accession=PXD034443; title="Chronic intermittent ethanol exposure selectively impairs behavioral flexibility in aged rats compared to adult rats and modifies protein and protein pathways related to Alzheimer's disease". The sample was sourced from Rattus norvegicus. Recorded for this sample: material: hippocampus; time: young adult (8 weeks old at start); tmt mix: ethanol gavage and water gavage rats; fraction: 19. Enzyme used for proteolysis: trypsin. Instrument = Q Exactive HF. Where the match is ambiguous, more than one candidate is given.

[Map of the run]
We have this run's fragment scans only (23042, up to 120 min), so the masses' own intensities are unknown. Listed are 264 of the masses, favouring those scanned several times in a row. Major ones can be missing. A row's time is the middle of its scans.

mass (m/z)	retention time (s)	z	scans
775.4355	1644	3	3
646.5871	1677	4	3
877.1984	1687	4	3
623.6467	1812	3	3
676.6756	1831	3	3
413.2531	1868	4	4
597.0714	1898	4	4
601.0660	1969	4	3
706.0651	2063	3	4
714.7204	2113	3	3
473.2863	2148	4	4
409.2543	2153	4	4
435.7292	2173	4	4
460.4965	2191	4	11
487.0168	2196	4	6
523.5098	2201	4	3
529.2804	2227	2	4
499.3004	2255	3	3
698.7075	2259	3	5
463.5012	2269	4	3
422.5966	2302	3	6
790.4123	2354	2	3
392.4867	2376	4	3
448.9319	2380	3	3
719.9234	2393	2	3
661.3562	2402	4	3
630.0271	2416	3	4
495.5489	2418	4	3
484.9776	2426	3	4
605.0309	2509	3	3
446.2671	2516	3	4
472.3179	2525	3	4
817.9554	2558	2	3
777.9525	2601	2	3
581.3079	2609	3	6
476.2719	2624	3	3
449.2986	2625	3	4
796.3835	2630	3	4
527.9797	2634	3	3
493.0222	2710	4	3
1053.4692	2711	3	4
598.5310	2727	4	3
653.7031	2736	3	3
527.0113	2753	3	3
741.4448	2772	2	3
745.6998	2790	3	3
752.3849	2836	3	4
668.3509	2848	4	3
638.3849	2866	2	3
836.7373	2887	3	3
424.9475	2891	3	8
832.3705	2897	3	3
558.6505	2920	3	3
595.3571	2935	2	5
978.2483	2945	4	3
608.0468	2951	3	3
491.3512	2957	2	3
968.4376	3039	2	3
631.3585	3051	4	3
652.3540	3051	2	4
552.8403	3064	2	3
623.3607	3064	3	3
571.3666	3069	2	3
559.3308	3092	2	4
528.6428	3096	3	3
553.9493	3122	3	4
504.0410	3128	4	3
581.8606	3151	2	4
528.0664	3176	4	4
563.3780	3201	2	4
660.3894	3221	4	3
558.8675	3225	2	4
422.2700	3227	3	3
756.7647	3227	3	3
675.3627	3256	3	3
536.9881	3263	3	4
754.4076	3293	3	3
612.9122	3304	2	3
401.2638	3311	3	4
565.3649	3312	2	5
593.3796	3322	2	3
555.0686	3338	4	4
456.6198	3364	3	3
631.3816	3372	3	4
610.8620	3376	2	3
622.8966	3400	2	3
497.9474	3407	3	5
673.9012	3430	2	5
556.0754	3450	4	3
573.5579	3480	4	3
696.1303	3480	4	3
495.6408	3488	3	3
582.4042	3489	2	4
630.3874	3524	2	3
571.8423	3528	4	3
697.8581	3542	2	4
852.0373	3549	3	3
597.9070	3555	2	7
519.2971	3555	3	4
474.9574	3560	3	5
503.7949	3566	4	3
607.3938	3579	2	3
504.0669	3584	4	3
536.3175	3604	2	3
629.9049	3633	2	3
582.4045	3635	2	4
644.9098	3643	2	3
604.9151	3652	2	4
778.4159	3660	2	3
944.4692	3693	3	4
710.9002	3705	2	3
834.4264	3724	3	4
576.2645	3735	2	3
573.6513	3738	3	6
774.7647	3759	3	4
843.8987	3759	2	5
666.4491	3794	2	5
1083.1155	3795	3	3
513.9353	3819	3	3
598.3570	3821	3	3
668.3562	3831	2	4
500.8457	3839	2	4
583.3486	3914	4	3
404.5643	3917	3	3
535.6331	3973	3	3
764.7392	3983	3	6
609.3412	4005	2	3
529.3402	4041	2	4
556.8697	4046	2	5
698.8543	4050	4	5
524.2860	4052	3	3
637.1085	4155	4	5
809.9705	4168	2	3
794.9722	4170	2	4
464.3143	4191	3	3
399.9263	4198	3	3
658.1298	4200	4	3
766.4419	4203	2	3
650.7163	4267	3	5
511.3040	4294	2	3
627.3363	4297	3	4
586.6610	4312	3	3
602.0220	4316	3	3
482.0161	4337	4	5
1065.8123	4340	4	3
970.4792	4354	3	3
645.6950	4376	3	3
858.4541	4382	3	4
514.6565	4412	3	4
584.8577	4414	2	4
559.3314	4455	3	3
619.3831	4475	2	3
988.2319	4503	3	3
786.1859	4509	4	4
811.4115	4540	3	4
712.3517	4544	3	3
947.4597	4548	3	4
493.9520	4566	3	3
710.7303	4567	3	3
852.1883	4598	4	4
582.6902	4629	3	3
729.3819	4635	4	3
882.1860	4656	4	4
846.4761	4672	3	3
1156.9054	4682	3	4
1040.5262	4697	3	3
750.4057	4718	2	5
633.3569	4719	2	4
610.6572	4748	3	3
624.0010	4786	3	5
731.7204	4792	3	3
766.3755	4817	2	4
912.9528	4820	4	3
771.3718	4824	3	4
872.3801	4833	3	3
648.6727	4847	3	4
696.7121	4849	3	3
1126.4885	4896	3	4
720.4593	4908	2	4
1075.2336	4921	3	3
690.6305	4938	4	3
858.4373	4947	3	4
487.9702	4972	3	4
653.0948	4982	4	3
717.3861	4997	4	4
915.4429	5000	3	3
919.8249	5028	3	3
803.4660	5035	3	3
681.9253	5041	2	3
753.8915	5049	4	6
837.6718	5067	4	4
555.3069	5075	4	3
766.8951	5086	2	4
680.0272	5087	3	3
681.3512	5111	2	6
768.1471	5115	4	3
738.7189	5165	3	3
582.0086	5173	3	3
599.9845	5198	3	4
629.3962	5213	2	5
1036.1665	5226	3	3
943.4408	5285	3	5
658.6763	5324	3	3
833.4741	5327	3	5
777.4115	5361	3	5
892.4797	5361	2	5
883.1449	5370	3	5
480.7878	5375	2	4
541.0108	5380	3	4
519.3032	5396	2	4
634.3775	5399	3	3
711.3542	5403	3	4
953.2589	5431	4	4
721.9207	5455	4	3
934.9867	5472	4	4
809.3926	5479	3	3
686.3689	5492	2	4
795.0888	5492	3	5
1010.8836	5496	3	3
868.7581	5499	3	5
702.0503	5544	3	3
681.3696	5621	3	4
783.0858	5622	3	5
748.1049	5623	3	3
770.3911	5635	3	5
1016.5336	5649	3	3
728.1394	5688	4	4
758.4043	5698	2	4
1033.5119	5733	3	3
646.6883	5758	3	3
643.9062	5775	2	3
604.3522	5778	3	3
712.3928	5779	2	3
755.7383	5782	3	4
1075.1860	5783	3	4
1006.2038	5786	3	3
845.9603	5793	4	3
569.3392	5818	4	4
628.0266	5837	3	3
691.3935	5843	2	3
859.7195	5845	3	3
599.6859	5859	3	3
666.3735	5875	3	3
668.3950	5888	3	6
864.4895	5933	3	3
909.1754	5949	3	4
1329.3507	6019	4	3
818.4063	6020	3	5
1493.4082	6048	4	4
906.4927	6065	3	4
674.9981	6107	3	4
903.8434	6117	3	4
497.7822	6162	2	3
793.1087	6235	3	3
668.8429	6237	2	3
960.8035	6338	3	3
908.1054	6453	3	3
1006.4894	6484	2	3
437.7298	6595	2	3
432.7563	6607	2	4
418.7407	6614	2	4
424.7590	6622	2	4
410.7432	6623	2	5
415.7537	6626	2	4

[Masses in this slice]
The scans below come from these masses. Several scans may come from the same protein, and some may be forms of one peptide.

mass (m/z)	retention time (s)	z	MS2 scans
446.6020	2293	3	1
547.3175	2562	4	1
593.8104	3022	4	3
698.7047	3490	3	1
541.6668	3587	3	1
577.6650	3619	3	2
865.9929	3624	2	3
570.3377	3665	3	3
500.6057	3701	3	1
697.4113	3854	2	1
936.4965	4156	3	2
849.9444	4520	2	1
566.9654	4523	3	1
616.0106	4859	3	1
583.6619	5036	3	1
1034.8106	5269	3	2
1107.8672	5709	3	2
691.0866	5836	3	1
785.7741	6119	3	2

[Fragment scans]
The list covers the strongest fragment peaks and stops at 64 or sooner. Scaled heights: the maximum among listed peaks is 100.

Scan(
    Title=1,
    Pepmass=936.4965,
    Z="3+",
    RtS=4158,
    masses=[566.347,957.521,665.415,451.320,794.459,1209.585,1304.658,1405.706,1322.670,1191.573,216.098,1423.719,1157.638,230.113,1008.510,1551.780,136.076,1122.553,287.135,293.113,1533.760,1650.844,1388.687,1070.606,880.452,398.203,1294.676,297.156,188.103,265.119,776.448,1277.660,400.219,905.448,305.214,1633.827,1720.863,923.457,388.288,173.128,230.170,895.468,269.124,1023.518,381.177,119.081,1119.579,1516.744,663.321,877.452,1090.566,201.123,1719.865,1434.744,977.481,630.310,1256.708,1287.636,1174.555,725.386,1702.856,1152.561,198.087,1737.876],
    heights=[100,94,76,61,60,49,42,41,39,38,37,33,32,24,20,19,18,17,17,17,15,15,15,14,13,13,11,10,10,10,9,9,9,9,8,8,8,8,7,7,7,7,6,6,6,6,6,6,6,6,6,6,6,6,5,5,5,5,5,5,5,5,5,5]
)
Plausible peptides:
  NTALETLHQNSITQVSIYEVDK[TMTpro] (prob. 99%)
What each peak is: {"immonium Y": 136.08, "internal SI-CO": 173.13, "a2+": 188.10, "b2-H2O+": 198.09, "internal SI": 201.12, "b2+": 216.10, "internal TQ": 230.11, "internal YE-CO": 265.12, "b3-H2O+": 269.12, "b3+": 287.14, "internal YE": 293.11, "intact tag": 305.21, "b4+": 400.22, "y1+": 451.32, "y2+": 566.35, "b6+": 630.31, "y3+": 665.42, "b7-H2O+": 725.39, "y4-H2O+": 776.45, "y4+": 794.46, "b8+": 880.45, "y5+": 957.52, "b9+": 1008.51, "y6+": 1070.61, "b10+": 1122.55, "y7+": 1157.64, "b11-H2O+": 1191.57, "b11+": 1209.59, "y8+": 1256.71, "a12+": 1294.68, "b12-H2O+": 1304.66, "b12+": 1322.67, "b13-H2O+": 1405.71, "b13+": 1423.72, "b14-H2O+": 1533.76, "b14+": 1551.78, "b15-NH3+": 1633.83, "b15+": 1650.84, "b16-H2O+": 1719.87, "b16-NH3+": 1720.86, "b16+": 1737.88}

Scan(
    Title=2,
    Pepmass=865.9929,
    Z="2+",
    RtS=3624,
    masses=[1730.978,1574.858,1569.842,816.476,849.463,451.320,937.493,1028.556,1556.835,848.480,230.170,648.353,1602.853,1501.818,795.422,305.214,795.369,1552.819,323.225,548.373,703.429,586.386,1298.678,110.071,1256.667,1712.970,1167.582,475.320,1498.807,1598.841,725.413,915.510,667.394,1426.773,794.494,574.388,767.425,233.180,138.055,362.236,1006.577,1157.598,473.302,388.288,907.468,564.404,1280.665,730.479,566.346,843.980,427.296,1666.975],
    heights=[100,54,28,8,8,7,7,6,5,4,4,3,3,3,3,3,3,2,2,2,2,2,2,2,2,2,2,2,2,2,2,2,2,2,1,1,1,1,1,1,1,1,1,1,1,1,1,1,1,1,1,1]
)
Plausible peptides:
  [TMTpro]-GIVEPDTEIK[TMTpro] with a sodium ion in place of a proton (+21.982 Da) (unlocalised) (prob. 40%)
  anything else (prob. 60%)
What each peak is: {"intact tag": 305.21, "b1+": 362.24, "y1+": 451.32, "b2+": 475.32, "y2+": 564.40, "b3+": 574.39, "b4+": 703.43, "y4+": 794.49, "b6+": 937.49, "y6+": 1028.56, "y7+": 1157.60, "b8+": 1167.58, "y8+": 1256.67, "b9+": 1280.67, "precursor+": 1730.98}

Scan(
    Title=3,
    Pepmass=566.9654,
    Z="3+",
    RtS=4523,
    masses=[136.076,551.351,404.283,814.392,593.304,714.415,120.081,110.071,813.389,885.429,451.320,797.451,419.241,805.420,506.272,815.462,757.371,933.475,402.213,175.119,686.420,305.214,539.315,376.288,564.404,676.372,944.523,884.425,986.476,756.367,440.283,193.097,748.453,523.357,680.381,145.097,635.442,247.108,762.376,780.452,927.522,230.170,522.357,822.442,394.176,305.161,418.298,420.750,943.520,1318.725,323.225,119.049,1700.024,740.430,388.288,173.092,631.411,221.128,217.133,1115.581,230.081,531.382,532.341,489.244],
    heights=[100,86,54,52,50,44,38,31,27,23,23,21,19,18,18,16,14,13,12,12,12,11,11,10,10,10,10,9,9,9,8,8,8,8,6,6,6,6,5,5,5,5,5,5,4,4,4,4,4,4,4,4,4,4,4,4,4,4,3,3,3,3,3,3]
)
Plausible peptides:
  [TMTpro]-VFYTAGYSSPFR (prob. 99%)
What each peak is: {"immonium F": 120.08, "immonium Y": 136.08, "internal TA-CO": 145.10, "internal TA": 173.09, "y1+": 175.12, "y2-NH3+": 305.16, "intact tag": 305.21, "a1+": 376.29, "y3-NH3+": 402.21, "b1+": 404.28, "y3+": 419.24, "y4-NH3+": 489.24, "y4+": 506.27, "a2+": 523.36, "b2+": 551.35, "y5+": 593.30, "a3+": 686.42, "b3+": 714.42, "y6+": 756.37, "b4-H2O+": 797.45, "y7+": 813.39, "b4+": 815.46, "y8+": 884.43, "b6+": 943.52}

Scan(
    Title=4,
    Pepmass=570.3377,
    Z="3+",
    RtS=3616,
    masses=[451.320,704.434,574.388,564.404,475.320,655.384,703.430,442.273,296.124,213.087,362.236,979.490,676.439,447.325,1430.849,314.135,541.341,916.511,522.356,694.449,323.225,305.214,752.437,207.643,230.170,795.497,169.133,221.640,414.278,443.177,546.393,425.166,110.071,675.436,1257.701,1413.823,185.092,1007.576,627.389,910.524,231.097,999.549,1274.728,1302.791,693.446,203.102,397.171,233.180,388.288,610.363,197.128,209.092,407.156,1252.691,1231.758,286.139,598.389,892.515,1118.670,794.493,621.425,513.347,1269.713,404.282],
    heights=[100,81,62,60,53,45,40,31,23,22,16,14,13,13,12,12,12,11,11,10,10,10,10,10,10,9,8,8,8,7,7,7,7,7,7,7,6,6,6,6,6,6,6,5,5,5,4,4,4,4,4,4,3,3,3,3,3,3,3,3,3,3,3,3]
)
Plausible peptides:
  [TMTpro]-GIVEPDTEIK[TMTpro] (prob. 99%)
What each peak is: {"internal PD-CO": 185.09, "internal TE-CO": 203.10, "internal PD": 213.09, "internal TE": 231.10, "internal PDT-H2O": 296.12, "intact tag": 305.21, "internal PDT": 314.14, "b1+": 362.24, "internal EPDT": 443.18, "a2+": 447.33, "y1+": 451.32, "b2+": 475.32, "a3+": 546.39, "y2+": 564.40, "b3+": 574.39, "y3-H2O+": 675.44, "y3+": 693.45, "b4+": 703.43, "y4+": 794.49}

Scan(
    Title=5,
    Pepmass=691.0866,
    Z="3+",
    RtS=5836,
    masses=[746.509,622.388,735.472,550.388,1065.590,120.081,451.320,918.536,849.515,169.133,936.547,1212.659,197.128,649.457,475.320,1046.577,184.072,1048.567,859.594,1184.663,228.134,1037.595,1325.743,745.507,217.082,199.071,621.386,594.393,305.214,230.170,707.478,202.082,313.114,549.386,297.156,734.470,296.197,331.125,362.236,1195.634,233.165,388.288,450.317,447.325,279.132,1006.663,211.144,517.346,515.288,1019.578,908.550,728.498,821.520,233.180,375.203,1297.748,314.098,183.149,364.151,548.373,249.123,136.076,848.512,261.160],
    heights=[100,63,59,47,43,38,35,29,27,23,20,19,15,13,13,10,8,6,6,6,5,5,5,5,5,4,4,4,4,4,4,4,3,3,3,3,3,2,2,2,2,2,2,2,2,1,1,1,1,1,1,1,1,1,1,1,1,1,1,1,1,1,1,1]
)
Plausible peptides:
  [TMTpro]-GLFINSEFLPVVK[TMTpro] (prob. 99%)
What each peak is: {"immonium F": 120.08, "internal PV-CO": 169.13, "internal LP-CO": 183.15, "internal NS-H2O": 184.07, "internal PV": 197.13, "internal SE-H2O": 199.07, "internal NS": 202.08, "internal LP": 211.14, "internal SE": 217.08, "internal IN": 228.13, "internal LF-CO": 233.17, "internal LF": 261.16, "internal PVV": 296.20, "intact tag": 305.21, "internal NSE-H2O": 313.11, "internal NSE": 331.13, "b1+": 362.24, "internal SEF": 364.15, "internal FIN": 375.20, "a2+": 447.33, "y1+": 451.32, "b2+": 475.32, "y2+": 550.39, "a3+": 594.39, "b3+": 622.39, "y3+": 649.46, "a4+": 707.48, "y4-H2O+": 728.50, "b4+": 735.47, "y4+": 746.51, "a5+": 821.52, "b5+": 849.52, "y5+": 859.59, "a6+": 908.55, "b6-H2O+": 918.54, "b6+": 936.55, "y6+": 1006.66, "a7+": 1037.60, "b7-NH3+": 1048.57, "b7+": 1065.59, "a8+": 1184.66, "b8-NH3+": 1195.63, "b8+": 1212.66, "a9+": 1297.75, "b9+": 1325.74}

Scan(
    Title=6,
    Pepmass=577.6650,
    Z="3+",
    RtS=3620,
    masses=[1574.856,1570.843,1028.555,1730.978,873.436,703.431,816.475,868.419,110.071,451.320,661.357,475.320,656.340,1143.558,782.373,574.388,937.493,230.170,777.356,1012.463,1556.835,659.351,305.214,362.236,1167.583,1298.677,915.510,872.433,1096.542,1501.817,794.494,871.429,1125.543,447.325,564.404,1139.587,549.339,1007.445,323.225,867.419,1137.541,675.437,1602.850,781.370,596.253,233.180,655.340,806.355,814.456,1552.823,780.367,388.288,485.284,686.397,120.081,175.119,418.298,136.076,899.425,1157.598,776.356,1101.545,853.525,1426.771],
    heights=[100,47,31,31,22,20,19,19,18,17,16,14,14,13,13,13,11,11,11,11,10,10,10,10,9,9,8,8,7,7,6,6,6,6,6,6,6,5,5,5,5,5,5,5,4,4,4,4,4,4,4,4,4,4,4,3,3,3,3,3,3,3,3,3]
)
Relative to scan 4, this peptide measures about 21.98 Da heavier. The peaks in common include that scan's b1+, b2+, b3+, b4+, y1+ and y2+. Moved by the same mass: scan 4's y4+ to 816.48.
Plausible peptides:
  [TMTpro]-GIVEPDTEIK[TMTpro] and a sodium ion in place of a proton (+21.982 Da), position not fixed by the fragments (prob. 90%)
What each peak is: {"intact tag": 305.21, "b1+": 362.24, "a2+": 447.33, "y1+": 451.32, "b2+": 475.32, "y2+": 564.40, "b3+": 574.39, "a4+": 675.44, "b4+": 703.43, "y4+": 816.48, "b6+": 915.51, "y6+": 1028.56, "y7-H2O+": 1139.59, "y7+": 1157.60, "b8+": 1167.58, "precursor+": 1730.98}

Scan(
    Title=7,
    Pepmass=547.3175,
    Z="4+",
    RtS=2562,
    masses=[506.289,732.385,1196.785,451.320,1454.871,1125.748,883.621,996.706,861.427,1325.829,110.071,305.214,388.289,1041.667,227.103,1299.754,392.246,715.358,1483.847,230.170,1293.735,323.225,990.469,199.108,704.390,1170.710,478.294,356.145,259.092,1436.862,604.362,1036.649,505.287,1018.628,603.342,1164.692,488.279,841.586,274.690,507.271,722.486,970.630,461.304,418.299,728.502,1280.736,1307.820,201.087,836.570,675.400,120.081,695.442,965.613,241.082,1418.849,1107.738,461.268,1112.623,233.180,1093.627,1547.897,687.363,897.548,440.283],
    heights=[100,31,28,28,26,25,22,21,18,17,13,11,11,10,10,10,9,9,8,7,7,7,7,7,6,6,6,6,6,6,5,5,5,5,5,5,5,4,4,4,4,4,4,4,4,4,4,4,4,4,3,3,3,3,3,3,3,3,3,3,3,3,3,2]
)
Plausible peptides:
  [TMTpro]-SNPEEEAELK[TMTpro]K[TMTpro] (prob. 99%)
What each peak is: {"internal PE-CO": 199.11, "internal EA": 201.09, "internal PE": 227.10, "internal EE-H2O": 241.08, "internal EE": 259.09, "intact tag": 305.21, "internal PEE": 356.15, "b1+": 392.25, "y1+": 451.32, "a2+": 478.29, "b2-H2O+": 488.28, "b2+": 506.29, "b3+": 603.34, "a4+": 704.39, "b4-NH3+": 715.36, "b4+": 732.39, "b5+": 861.43, "y2+": 883.62, "b6+": 990.47, "y3+": 996.71, "precursor++": 1093.63, "y4-H2O+": 1107.74, "y4+": 1125.75, "y5+": 1196.79, "y6-H2O+": 1307.82, "y6+": 1325.83, "y7-H2O+": 1436.86, "y7+": 1454.87}

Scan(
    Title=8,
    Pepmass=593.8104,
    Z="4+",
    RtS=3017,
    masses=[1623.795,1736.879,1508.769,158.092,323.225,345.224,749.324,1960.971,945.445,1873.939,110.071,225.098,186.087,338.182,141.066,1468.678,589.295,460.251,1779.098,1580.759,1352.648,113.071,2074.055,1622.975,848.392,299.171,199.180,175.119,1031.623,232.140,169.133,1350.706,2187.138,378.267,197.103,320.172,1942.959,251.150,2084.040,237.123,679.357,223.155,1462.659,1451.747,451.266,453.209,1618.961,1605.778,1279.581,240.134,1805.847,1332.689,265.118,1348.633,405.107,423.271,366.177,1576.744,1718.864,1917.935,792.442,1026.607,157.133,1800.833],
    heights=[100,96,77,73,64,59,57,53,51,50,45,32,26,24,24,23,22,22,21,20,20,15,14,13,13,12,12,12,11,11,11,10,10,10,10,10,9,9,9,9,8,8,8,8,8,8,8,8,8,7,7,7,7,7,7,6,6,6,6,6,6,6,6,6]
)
Plausible peptides:
  [TMTpro]-NALISHLDGTTPVC[Carbamidomethyl]EDIGR (prob. 90%)
What each peak is: {"immonium H": 110.07, "y1-NH3+": 158.09, "y1+": 175.12, "y2+": 232.14, "internal ISH-H2O": 320.17, "internal ISH": 338.18, "y3+": 345.22, "internal HLD": 366.18, "internal C[Carbamidomethyl]ED": 405.11, "internal LISH": 451.27, "internal SHLD": 453.21, "y4+": 460.25, "y5+": 589.30, "y6+": 749.32, "y7+": 848.39, "y8+": 945.45}

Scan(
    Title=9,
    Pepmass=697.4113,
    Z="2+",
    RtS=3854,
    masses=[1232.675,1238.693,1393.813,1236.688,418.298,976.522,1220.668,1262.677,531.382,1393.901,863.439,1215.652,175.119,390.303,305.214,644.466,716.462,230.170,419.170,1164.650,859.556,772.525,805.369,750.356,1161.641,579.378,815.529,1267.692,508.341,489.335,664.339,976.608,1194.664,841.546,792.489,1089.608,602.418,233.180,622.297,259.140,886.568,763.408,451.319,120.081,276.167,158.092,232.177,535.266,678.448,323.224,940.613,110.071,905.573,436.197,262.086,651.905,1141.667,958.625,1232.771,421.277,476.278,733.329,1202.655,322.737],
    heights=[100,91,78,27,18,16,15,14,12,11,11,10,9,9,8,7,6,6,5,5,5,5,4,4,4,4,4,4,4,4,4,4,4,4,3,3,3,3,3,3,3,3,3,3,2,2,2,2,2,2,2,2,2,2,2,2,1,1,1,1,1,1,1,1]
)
Plausible peptides:
  [TMTpro]-LILQSVC[Carbamidomethyl]TR (prob. 99%)
What each peak is: {"y1-NH3+": 158.09, "y1+": 175.12, "y2-NH3+": 259.14, "y2+": 276.17, "intact tag": 305.21, "a1+": 390.30, "b1+": 418.30, "y3-NH3+": 419.17, "y3+": 436.20, "b2+": 531.38, "y4+": 535.27, "y5+": 622.30, "b3+": 644.47, "y6-NH3+": 733.33, "y6+": 750.36, "b4+": 772.53, "b5-H2O+": 841.55, "b5+": 859.56, "y7+": 863.44, "b6-H2O+": 940.61, "b6+": 958.63, "y8+": 976.52, "precursor+": 1393.81}
Probable second peptide in the scan: [TMTpro]-IALNVAGK[TMTpro], 2+, precursor 697.45. Ions: y1+ 451.32, b2+ 489.34, y2+ 508.34, y3+ 579.38, b3+ 602.42, y4+ 678.45, b4+ 716.46, y5+ 792.49, b5+ 815.53, b6+ 886.57, y6+ 905.57, y7+ 976.61

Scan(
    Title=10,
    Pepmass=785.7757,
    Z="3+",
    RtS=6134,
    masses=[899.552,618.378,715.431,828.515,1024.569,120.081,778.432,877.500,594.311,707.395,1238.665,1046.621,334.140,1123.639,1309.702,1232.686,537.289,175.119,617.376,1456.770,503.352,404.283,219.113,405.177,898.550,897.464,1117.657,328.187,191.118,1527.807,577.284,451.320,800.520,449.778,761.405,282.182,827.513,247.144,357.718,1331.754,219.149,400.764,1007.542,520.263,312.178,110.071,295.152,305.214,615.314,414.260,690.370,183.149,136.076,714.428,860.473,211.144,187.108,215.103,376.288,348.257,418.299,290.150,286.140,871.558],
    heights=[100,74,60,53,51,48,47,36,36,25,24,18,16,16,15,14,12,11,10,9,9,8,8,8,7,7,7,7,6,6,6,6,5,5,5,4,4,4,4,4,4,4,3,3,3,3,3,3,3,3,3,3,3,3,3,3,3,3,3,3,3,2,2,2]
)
Plausible peptides:
  [TMTpro]-VVDPLAFADVFVALGPQHR (prob. 99%)
What each peak is: {"immonium H": 110.07, "immonium F": 120.08, "y1+": 175.12, "internal PL-CO": 183.15, "internal VD-CO": 187.11, "internal AF-CO": 191.12, "internal PL": 211.14, "internal VD": 215.10, "internal AF": 219.11, "internal VF-CO": 219.15, "internal VF": 247.14, "internal PLA": 282.18, "internal ADV": 286.14, "internal AFA": 290.15, "y2-NH3+": 295.15, "intact tag": 305.21, "y2+": 312.18, "internal FAD": 334.14, "a1+": 376.29, "b1+": 404.28, "internal AFAD": 405.18, "b2+": 503.35, "y4-NH3+": 520.26, "y4+": 537.29, "y5-NH3+": 577.28, "y5+": 594.31, "internal PLAFAD": 615.31, "b3+": 618.38, "y6-NH3+": 690.37, "y6+": 707.40, "b4+": 715.43, "y7-NH3+": 761.41, "y7+": 778.43, "a5+": 800.52, "b5+": 828.52, "y8-NH3+": 860.47, "a6+": 871.56, "y8+": 877.50, "b6+": 899.55, "y9-NH3+": 1007.54, "y9+": 1024.57, "b7+": 1046.62, "b8+": 1117.66, "y10+": 1123.64, "b9+": 1232.69, "y11+": 1238.67, "y12+": 1309.70, "b10+": 1331.75, "y13+": 1456.77, "y14+": 1527.81}

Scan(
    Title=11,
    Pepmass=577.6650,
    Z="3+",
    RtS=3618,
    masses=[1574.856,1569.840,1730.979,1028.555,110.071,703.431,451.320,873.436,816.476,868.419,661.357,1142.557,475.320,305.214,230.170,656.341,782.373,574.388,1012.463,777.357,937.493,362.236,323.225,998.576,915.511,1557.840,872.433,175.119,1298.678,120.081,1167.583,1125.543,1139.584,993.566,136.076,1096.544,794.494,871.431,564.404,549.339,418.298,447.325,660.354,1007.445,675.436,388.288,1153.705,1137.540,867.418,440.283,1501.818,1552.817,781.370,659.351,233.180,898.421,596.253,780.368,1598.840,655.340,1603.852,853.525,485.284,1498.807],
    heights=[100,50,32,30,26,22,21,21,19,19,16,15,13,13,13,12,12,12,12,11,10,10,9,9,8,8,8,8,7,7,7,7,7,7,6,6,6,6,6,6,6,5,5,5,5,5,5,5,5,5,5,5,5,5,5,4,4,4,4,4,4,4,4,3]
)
The same precursor as scan 6 and at about the same time. A modification may sit on another residue here, which would move the fragments between the two sites. Recurring here: scan 6's b1+, b2+, b3+, b4+, b8+, y1+, y2+ and y6+.
Plausible peptides:
  [TMTpro]-GIVEPDTEIK[TMTpro] and a sodium ion in place of a proton (+21.982 Da), position not fixed by the fragments (prob. 90%)
What each peak is: {"intact tag": 305.21, "b1+": 362.24, "a2+": 447.33, "y1+": 451.32, "b2+": 475.32, "y2+": 564.40, "b3+": 574.39, "y3-H2O+": 675.44, "b4+": 703.43, "y4+": 794.49, "b6+": 937.49, "y6+": 1028.56, "y7-H2O+": 1139.58, "b8+": 1167.58, "precursor+": 1730.98}

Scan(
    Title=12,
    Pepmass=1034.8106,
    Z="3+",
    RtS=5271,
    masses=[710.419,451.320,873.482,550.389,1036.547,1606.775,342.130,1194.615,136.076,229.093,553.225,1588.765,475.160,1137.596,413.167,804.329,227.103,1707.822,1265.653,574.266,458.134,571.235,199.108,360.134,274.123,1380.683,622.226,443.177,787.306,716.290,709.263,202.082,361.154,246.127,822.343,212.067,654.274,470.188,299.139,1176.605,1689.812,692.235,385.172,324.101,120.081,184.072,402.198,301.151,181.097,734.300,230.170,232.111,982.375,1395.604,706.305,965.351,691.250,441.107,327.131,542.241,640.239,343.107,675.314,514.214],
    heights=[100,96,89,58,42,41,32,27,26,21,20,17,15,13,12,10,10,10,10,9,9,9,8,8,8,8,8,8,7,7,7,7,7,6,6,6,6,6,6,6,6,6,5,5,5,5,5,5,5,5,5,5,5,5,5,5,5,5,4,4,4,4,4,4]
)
Plausible peptides:
  NNMDFSIC[Carbamidomethyl]ISNVTPEDAGTYYC[Carbamidomethyl]VK[TMTpro] (prob. 99%)
What each peak is: {"immonium F": 120.08, "immonium Y": 136.08, "internal TP-H2O": 181.10, "internal SN-H2O": 184.07, "internal TP": 199.11, "internal SN": 202.08, "b2-NH3+": 212.07, "internal PE": 227.10, "b2+": 229.09, "internal IC[Carbamidomethyl]-CO": 246.13, "internal IC[Carbamidomethyl]": 274.12, "internal YY-CO": 299.14, "internal SNV": 301.15, "internal YC[Carbamidomethyl]": 324.10, "internal YY": 327.13, "internal PED": 342.13, "b3-NH3+": 343.11, "b3+": 360.13, "internal SIC[Carbamidomethyl]": 361.15, "internal SNVT": 402.20, "internal PEDA": 413.17, "internal TPED": 443.18, "y1+": 451.32, "b4-NH3+": 458.13, "internal PEDAG": 470.19, "b4+": 475.16, "y2+": 550.39, "internal PEDAGT": 571.24, "b5+": 622.23, "b6-H2O+": 691.25, "b6-NH3+": 692.24, "b6+": 709.26, "y3+": 710.42, "b7-H2O+": 804.33, "b7+": 822.34, "y4+": 873.48, "b8-NH3+": 965.35, "b8+": 982.38, "y5+": 1036.55, "y6+": 1137.60, "y7-H2O+": 1176.61, "y7+": 1194.62, "y8+": 1265.65, "y9+": 1380.68, "b12+": 1395.60, "y11-H2O+": 1588.77, "y11+": 1606.78, "y12-H2O+": 1689.81, "y12+": 1707.82}

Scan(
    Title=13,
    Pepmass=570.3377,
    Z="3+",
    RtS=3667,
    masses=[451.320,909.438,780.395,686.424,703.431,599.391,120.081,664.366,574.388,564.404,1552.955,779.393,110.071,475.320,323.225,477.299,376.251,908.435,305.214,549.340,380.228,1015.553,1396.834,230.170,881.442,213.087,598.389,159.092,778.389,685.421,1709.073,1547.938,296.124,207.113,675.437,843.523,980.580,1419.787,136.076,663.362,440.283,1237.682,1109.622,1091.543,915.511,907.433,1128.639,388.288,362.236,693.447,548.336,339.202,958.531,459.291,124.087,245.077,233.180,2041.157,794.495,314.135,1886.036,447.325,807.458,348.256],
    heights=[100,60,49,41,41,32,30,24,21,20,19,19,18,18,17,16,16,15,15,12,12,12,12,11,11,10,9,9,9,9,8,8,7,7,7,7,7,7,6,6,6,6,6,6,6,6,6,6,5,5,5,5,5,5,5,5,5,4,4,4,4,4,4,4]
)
Same precursor as scan 4. Shared peaks include that scan's b1+, b2+, b3+, b4+, y1+, y2+, y3+ and y4+.
Plausible peptides:
  [TMTpro]-GIVEPDTEIK[TMTpro] (prob. 99%)
What each peak is: {"internal PDT-H2O": 296.12, "intact tag": 305.21, "internal PDT": 314.14, "b1+": 362.24, "a2+": 447.33, "y1+": 451.32, "b2+": 475.32, "y2+": 564.40, "b3+": 574.39, "y3-H2O+": 675.44, "b4-H2O+": 685.42, "y3+": 693.45, "b4+": 703.43, "y4+": 794.50, "b6+": 915.51}
Probable second peptide in the scan: [TMTpro]-ATADDELSFK[TMTpro], 3+, precursor 568.98. Ions: b2+ 477.30, b3+ 548.34, y2+ 598.39, b4+ 663.36, b5+ 778.39, b6+ 907.43

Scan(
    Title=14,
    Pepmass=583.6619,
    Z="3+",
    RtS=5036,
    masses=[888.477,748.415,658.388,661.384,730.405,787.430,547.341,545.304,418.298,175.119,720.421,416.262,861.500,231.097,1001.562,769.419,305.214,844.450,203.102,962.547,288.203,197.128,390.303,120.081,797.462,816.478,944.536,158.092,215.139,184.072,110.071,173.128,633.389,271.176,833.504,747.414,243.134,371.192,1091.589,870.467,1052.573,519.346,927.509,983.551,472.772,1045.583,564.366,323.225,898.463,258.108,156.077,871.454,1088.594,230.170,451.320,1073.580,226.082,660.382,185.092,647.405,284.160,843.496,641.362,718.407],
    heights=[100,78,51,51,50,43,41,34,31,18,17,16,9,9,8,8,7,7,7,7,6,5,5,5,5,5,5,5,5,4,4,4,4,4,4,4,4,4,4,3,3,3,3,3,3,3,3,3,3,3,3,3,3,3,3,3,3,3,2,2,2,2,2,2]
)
Plausible peptides:
  [TMTpro]-LENSLTELEQLR (prob. 99%)
What each peak is: {"y1-NH3+": 158.09, "y1+": 175.12, "internal LT-H2O": 197.13, "internal TE-CO": 203.10, "internal LT": 215.14, "internal TE": 231.10, "internal EL": 243.13, "internal EQ": 258.11, "y2-NH3+": 271.18, "y2+": 288.20, "intact tag": 305.21, "internal LEQ": 371.19, "a1+": 390.30, "y3+": 416.26, "b1+": 418.30, "a2+": 519.35, "y4+": 545.30, "b2+": 547.34, "a3+": 633.39, "y5-NH3+": 641.36, "y5+": 658.39, "b3+": 661.38, "a4+": 720.42, "b4-H2O+": 730.41, "b4+": 748.42, "y6-H2O+": 769.42, "y6+": 787.43, "a5+": 833.50, "b5-H2O+": 843.50, "b5+": 861.50, "y7-H2O+": 870.47, "y7-NH3+": 871.45, "y7+": 888.48, "b6-H2O+": 944.54, "b6+": 962.55, "y8-H2O+": 983.55, "y8+": 1001.56, "b7-H2O+": 1073.58, "y9+": 1088.59, "b7+": 1091.59}

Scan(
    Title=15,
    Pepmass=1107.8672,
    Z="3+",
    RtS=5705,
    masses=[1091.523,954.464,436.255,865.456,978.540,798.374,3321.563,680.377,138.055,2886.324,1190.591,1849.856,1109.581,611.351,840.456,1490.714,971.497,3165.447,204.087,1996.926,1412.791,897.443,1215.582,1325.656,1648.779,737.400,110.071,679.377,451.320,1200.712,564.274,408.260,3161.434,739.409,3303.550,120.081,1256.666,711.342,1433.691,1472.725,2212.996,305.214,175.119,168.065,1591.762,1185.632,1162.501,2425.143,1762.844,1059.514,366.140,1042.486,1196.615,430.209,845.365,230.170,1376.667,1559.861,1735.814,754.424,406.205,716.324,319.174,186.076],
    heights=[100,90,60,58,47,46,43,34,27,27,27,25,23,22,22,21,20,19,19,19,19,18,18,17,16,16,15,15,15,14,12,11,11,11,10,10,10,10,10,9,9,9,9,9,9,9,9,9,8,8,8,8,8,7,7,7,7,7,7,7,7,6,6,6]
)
Plausible peptides:
  [TMTpro]-MPFGQLMSEFGGSGTGGWVHGVSFSASGSR (prob. 99%)
What each peak is: {"immonium H": 110.07, "immonium F": 120.08, "y1+": 175.12, "intact tag": 305.21, "y3+": 319.17, "y4+": 406.21, "a1+": 408.26, "internal PFGQ": 430.21, "b1+": 436.26, "y6+": 564.27, "b3+": 680.38, "y7+": 711.34, "b4+": 737.40, "y8+": 798.37, "b5+": 865.46, "y9+": 897.44, "y10+": 954.46, "b6+": 978.54, "y11+": 1091.52, "b7+": 1109.58, "y12+": 1190.59, "b8+": 1196.62, "b9+": 1325.66, "y13+": 1376.67, "y14+": 1433.69, "b10+": 1472.73, "y15+": 1490.71, "y16+": 1591.76, "y17+": 1648.78, "y18+": 1735.81, "y20+": 1849.86, "y21+": 1996.93, "y23+": 2213.00, "b21+": 2425.14, "y29+": 2886.32, "precursor+": 3321.56}

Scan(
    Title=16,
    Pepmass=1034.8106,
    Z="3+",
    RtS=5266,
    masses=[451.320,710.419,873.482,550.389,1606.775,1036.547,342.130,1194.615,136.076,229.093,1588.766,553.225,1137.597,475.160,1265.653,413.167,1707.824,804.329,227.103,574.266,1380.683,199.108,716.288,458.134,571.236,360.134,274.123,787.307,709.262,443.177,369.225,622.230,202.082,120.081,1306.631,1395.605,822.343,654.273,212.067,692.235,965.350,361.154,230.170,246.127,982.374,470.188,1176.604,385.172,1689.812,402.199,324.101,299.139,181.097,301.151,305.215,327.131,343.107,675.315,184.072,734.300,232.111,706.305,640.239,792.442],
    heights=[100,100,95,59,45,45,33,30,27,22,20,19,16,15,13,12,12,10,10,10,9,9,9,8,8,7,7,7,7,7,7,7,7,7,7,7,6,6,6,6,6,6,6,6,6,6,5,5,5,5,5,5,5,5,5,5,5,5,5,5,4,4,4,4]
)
The same precursor as scan 12 and at about the same time. Shared peaks include that scan's y4+, y5+, y6+, y7+, y8+, y9+, y11+ and y12+.
Plausible peptides:
  NNMDFSIC[Carbamidomethyl]ISNVTPEDAGTYYC[Carbamidomethyl]VK[TMTpro] (prob. 99%)
What each peak is: {"immonium F": 120.08, "immonium Y": 136.08, "internal TP-H2O": 181.10, "internal SN-H2O": 184.07, "internal TP": 199.11, "internal SN": 202.08, "b2-NH3+": 212.07, "internal PE": 227.10, "b2+": 229.09, "internal IC[Carbamidomethyl]-CO": 246.13, "internal IC[Carbamidomethyl]": 274.12, "internal YY-CO": 299.14, "internal SNV": 301.15, "intact tag": 305.22, "internal YC[Carbamidomethyl]": 324.10, "internal YY": 327.13, "internal PED": 342.13, "b3-NH3+": 343.11, "b3+": 360.13, "internal SIC[Carbamidomethyl]": 361.15, "internal SNVT": 402.20, "internal PEDA": 413.17, "internal TPED": 443.18, "y1+": 451.32, "b4-NH3+": 458.13, "internal PEDAG": 470.19, "b4+": 475.16, "y2+": 550.39, "internal PEDAGT": 571.24, "b5+": 622.23, "b6-NH3+": 692.24, "b6+": 709.26, "y3+": 710.42, "b7-H2O+": 804.33, "b7+": 822.34, "y4+": 873.48, "b8-NH3+": 965.35, "b8+": 982.37, "y5+": 1036.55, "y6+": 1137.60, "y7-H2O+": 1176.60, "y7+": 1194.62, "y8+": 1265.65, "y9+": 1380.68, "b12+": 1395.61, "y11-H2O+": 1588.77, "y11+": 1606.78, "y12-H2O+": 1689.81, "y12+": 1707.82}

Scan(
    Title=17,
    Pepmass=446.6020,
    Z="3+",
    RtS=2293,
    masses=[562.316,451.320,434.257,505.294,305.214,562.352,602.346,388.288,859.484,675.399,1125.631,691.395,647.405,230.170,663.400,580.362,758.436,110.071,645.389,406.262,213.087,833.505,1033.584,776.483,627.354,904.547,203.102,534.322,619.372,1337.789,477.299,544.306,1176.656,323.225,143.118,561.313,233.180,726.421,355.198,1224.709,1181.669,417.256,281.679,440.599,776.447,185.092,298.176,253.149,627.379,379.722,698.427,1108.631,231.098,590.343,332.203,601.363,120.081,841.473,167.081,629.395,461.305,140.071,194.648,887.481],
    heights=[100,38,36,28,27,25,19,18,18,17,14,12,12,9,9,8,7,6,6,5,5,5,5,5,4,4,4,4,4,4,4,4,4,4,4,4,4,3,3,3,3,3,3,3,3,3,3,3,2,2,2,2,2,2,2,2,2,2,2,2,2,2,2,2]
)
Plausible peptides:
  [TMTpro]-DAAPVEK[TMTpro] (prob. 75%)
  anything else (prob. 25%)
What each peak is: {"y2-H2O++": 281.68, "intact tag": 305.21, "precursor-H2O+++": 440.60, "y1+": 451.32, "a3+": 534.32, "b3-H2O+": 544.31, "b3+": 562.32, "y2-H2O+": 562.35, "y2+": 580.36, "b5+": 758.44, "y4+": 776.48, "a6+": 859.48, "b6+": 887.48, "precursor+": 1337.79}

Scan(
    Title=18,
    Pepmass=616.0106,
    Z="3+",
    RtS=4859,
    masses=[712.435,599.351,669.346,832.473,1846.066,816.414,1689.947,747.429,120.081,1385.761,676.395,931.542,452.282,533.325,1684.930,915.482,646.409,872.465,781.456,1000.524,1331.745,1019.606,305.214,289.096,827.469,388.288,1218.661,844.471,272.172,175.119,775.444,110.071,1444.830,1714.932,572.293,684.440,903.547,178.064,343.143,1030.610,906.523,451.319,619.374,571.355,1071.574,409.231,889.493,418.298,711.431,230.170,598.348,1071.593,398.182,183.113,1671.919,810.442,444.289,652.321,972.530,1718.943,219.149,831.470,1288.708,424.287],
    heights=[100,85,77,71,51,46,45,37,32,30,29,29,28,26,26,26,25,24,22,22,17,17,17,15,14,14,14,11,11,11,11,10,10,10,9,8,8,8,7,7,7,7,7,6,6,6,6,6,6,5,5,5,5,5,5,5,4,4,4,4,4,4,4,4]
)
Plausible peptides:
  [TMTpro]-LDLEGVVFPYHPR (prob. 99%)
What each peak is: {"immonium H": 110.07, "immonium F": 120.08, "y1+": 175.12, "y2+": 272.17, "intact tag": 305.21, "internal PYH": 398.18, "y3+": 409.23, "b1+": 418.30, "b2+": 533.33, "y4+": 572.29, "b3+": 646.41, "y5-NH3+": 652.32, "y5+": 669.35, "b4+": 775.44, "y6+": 816.41, "b5+": 832.47, "a6+": 903.55, "y7+": 915.48, "b6+": 931.54, "b7+": 1030.61, "y9+": 1071.57, "b12+": 1671.92}
Probable second peptide in the scan: [TMTpro]-RPPGDIMFLLVQR, 3+, precursor 616.03. Ions: b5+ 827.47, y7+ 906.52, y8+ 1019.61, b7+ 1071.59, b8+ 1218.66, y11+ 1288.71, b9+ 1331.75, y12+ 1385.76, b10+ 1444.83

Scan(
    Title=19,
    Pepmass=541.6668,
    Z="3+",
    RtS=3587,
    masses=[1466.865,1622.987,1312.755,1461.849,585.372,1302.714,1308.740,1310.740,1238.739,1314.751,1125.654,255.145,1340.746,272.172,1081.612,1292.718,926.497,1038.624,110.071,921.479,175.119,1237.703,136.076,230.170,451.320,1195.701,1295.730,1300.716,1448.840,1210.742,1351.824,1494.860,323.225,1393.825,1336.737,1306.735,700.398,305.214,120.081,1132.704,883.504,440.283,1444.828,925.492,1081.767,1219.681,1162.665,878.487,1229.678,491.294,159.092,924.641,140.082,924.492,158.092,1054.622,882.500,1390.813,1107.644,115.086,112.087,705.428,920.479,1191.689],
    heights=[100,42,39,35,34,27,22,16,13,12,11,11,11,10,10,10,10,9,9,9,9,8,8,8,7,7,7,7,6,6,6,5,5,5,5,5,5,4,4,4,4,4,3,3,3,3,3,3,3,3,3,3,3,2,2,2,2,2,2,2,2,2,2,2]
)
Plausible peptides:
  [TMTpro]-WK[TMTpro]DSLIPR (prob. 99%)
What each peak is: {"immonium R-NH3": 112.09, "y1-NH3+": 158.09, "immonium W": 159.09, "y1+": 175.12, "y2-NH3+": 255.15, "y2+": 272.17, "intact tag": 305.21, "b1+": 491.29, "y5+": 585.37, "y6+": 700.40, "b3+": 1038.62, "b4-H2O+": 1107.64, "b4+": 1125.65, "y7+": 1132.70, "a5+": 1210.74, "b5+": 1238.74, "b6+": 1351.82, "precursor+": 1622.99}

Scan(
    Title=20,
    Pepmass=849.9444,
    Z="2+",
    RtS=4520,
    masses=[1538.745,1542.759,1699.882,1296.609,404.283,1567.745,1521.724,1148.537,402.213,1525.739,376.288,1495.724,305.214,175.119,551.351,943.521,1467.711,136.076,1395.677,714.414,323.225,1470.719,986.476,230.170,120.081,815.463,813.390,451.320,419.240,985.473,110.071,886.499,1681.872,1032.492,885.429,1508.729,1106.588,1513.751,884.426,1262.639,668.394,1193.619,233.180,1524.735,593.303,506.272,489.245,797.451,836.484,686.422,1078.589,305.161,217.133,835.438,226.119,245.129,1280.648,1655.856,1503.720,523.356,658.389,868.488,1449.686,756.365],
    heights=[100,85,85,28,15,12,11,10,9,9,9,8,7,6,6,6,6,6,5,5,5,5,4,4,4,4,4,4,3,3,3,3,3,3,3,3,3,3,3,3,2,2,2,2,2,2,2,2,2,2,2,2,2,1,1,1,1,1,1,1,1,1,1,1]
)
Same neutral mass as scan 3, in a different charge state and at about the same time. Recurring here: scan 3's b6+, y1+, y3+, y4+, y5+, y6+, y7+ and y8+.
Plausible peptides:
  [TMTpro]-VFYTAGYSSPFR (prob. 99%)
What each peak is: {"immonium F": 120.08, "immonium Y": 136.08, "y1+": 175.12, "y2-NH3+": 305.16, "intact tag": 305.21, "a1+": 376.29, "y3-NH3+": 402.21, "b1+": 404.28, "y3+": 419.24, "y4-NH3+": 489.25, "y4+": 506.27, "a2+": 523.36, "b2+": 551.35, "y5+": 593.30, "a3+": 686.42, "b3+": 714.41, "y6+": 756.37, "b4-H2O+": 797.45, "y7+": 813.39, "b4+": 815.46, "b5-H2O+": 868.49, "y8+": 884.43, "y8+ M+1": 885.43, "b5+": 886.50, "b6+": 943.52, "y9+": 985.47, "y9+ M+1": 986.48, "a7+": 1078.59, "b7+": 1106.59, "y10+": 1148.54, "b8+": 1193.62, "b9-H2O+": 1262.64, "b9+": 1280.65}

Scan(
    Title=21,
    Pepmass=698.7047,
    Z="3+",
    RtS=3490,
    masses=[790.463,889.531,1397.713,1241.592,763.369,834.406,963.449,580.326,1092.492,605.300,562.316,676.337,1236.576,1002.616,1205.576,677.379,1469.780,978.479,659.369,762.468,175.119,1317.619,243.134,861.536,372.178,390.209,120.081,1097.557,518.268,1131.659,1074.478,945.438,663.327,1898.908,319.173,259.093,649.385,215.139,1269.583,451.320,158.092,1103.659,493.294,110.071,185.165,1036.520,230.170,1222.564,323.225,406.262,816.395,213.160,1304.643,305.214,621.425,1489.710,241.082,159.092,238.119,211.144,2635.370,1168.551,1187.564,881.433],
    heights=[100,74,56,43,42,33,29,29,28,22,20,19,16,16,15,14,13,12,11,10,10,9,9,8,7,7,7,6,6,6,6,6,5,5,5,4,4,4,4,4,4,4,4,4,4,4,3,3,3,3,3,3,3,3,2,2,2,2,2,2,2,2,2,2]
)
Plausible peptides:
  [TMTpro]-TSSPLVLEEASASQAGSR (prob. 99%)
What each peak is: {"y1-NH3+": 158.09, "y1+": 175.12, "internal LV-CO": 185.17, "internal PL": 211.14, "internal LV": 213.16, "internal LE-CO": 215.14, "internal EE-H2O": 241.08, "internal LE": 243.13, "internal EE": 259.09, "intact tag": 305.21, "y3+": 319.17, "internal LEE": 372.18, "y4+": 390.21, "b1+": 406.26, "b2+": 493.29, "y5+": 518.27, "b3-H2O+": 562.32, "b3+": 580.33, "y6+": 605.30, "a4+": 649.39, "b4-H2O+": 659.37, "y7+": 676.34, "b4+": 677.38, "a5+": 762.47, "y8+": 763.37, "b5+": 790.46, "y9-H2O+": 816.40, "y9+": 834.41, "a6+": 861.54, "b6+": 889.53, "y10-H2O+": 945.44, "y10+": 963.45, "b7+": 1002.62, "y11-H2O+": 1074.48, "y11+": 1092.49, "a8+": 1103.66, "b8+": 1131.66, "y12-H2O+": 1187.56, "y12+": 1205.58, "y13+": 1304.64}

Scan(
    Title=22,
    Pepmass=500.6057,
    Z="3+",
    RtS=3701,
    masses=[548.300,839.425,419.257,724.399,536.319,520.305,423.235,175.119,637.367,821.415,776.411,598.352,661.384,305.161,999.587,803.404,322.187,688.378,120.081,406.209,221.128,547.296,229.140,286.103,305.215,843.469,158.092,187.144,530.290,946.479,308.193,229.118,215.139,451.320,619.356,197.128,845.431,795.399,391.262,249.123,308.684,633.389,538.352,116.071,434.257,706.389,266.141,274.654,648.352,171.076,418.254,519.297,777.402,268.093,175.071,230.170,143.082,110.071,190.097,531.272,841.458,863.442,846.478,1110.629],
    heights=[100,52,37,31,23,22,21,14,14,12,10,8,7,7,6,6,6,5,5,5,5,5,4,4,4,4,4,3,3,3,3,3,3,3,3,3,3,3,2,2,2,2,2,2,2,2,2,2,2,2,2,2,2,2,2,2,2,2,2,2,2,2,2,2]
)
Plausible peptides:
  [TMTpro]-NEIDSTLTFR (prob. 99%)
What each peak is: {"immonium F": 120.08, "y1-NH3+": 158.09, "y1+": 175.12, "internal TL-CO": 187.14, "internal TL-H2O": 197.13, "internal TL": 215.14, "internal TF-CO": 221.13, "internal ID": 229.12, "internal TF": 249.12, "y2-NH3+": 305.16, "intact tag": 305.22, "y2+": 322.19, "a1+": 391.26, "y3-NH3+": 406.21, "b1+": 419.26, "y3+": 423.24, "y4-NH3+": 519.30, "a2+": 520.31, "b2-H2O+": 530.29, "b2-NH3+": 531.27, "y4+": 536.32, "b2+": 548.30, "y5-H2O+": 619.36, "a3+": 633.39, "y5+": 637.37, "b3+": 661.38, "y6-H2O+": 706.39, "y6+": 724.40, "b4+": 776.41, "y7-H2O+": 821.42, "y7+": 839.43, "b5-H2O+": 845.43, "b5+": 863.44, "b6-H2O+": 946.48}

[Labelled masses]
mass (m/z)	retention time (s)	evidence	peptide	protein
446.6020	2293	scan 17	[TMTpro]-DAAPVEK[TMTpro] (uncertain)	Anapc1, if the peptide is right
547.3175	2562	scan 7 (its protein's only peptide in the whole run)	[TMTpro]-SNPEEEAELK[TMTpro]K[TMTpro]	Bag1 (rests on one peptide)
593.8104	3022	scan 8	[TMTpro]-NALISHLDGTTPVC[Carbamidomethyl]EDIGR	Uqcrc1
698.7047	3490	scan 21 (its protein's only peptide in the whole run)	[TMTpro]-TSSPLVLEEASASQAGSR	Abcf3 (rests on one peptide)
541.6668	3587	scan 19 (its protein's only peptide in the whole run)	[TMTpro]-WK[TMTpro]DSLIPR	Serpina3l (rests on one peptide)
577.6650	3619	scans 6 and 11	[TMTpro]-GIVEPDTEIK[TMTpro] plus a sodium ion in place of a proton (+21.982 Da), site not determined	Sirpa
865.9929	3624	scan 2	[TMTpro]-GIVEPDTEIK[TMTpro] + a sodium ion in place of a proton (+21.982 Da) (site open) (only a guess)	Sirpa, if the peptide is right
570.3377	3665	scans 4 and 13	[TMTpro]-GIVEPDTEIK[TMTpro]	Sirpa
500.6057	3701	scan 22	[TMTpro]-NEIDSTLTFR	Sdhb
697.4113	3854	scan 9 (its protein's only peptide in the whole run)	[TMTpro]-LILQSVC[Carbamidomethyl]TR	Itgb8 (rests on one peptide)
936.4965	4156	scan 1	NTALETLHQNSITQVSIYEVDK[TMTpro]	Arpc1a
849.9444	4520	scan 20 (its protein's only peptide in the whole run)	[TMTpro]-VFYTAGYSSPFR	Hebp2 (rests on one peptide)
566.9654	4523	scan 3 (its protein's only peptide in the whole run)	[TMTpro]-VFYTAGYSSPFR	Hebp2 (rests on one peptide)
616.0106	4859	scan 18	[TMTpro]-LDLEGVVFPYHPR	Hapln4
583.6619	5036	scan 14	[TMTpro]-LENSLTELEQLR	Tpr
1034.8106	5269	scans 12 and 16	NNMDFSIC[Carbamidomethyl]ISNVTPEDAGTYYC[Carbamidomethyl]VK[TMTpro]	Sirpa
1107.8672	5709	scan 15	[TMTpro]-MPFGQLMSEFGGSGTGGWVHGVSFSASGSR	Arpc1a
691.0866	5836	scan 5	[TMTpro]-GLFINSEFLPVVK[TMTpro]	Anapc1
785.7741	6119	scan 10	[TMTpro]-VVDPLAFADVFVALGPQHR	Hapln4

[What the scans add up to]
- Scans 1 and 15: 2 peptides of Actin-related protein 2/3 complex subunit 1A (Arpc1a, Q99PD4). These scans cover residues 189-218 and 316-337 of its 370 residues.
- Scans 4, 6, 11, 12, 13 and 16: 2 peptides of Tyrosine-protein phosphatase non-receptor type substrate 1 (Sirpa, P97710). These scans cover residues 101-124 and 128-137 of its 509 residues. Scan 2 may belong here too.
- Scans 10 and 18: 2 peptides of Hyaluronan and proteoglycan link protein 4 (Hapln4, A0ABK0LGA2). These scans cover residues 199-217 and 268-280 of its 509 residues.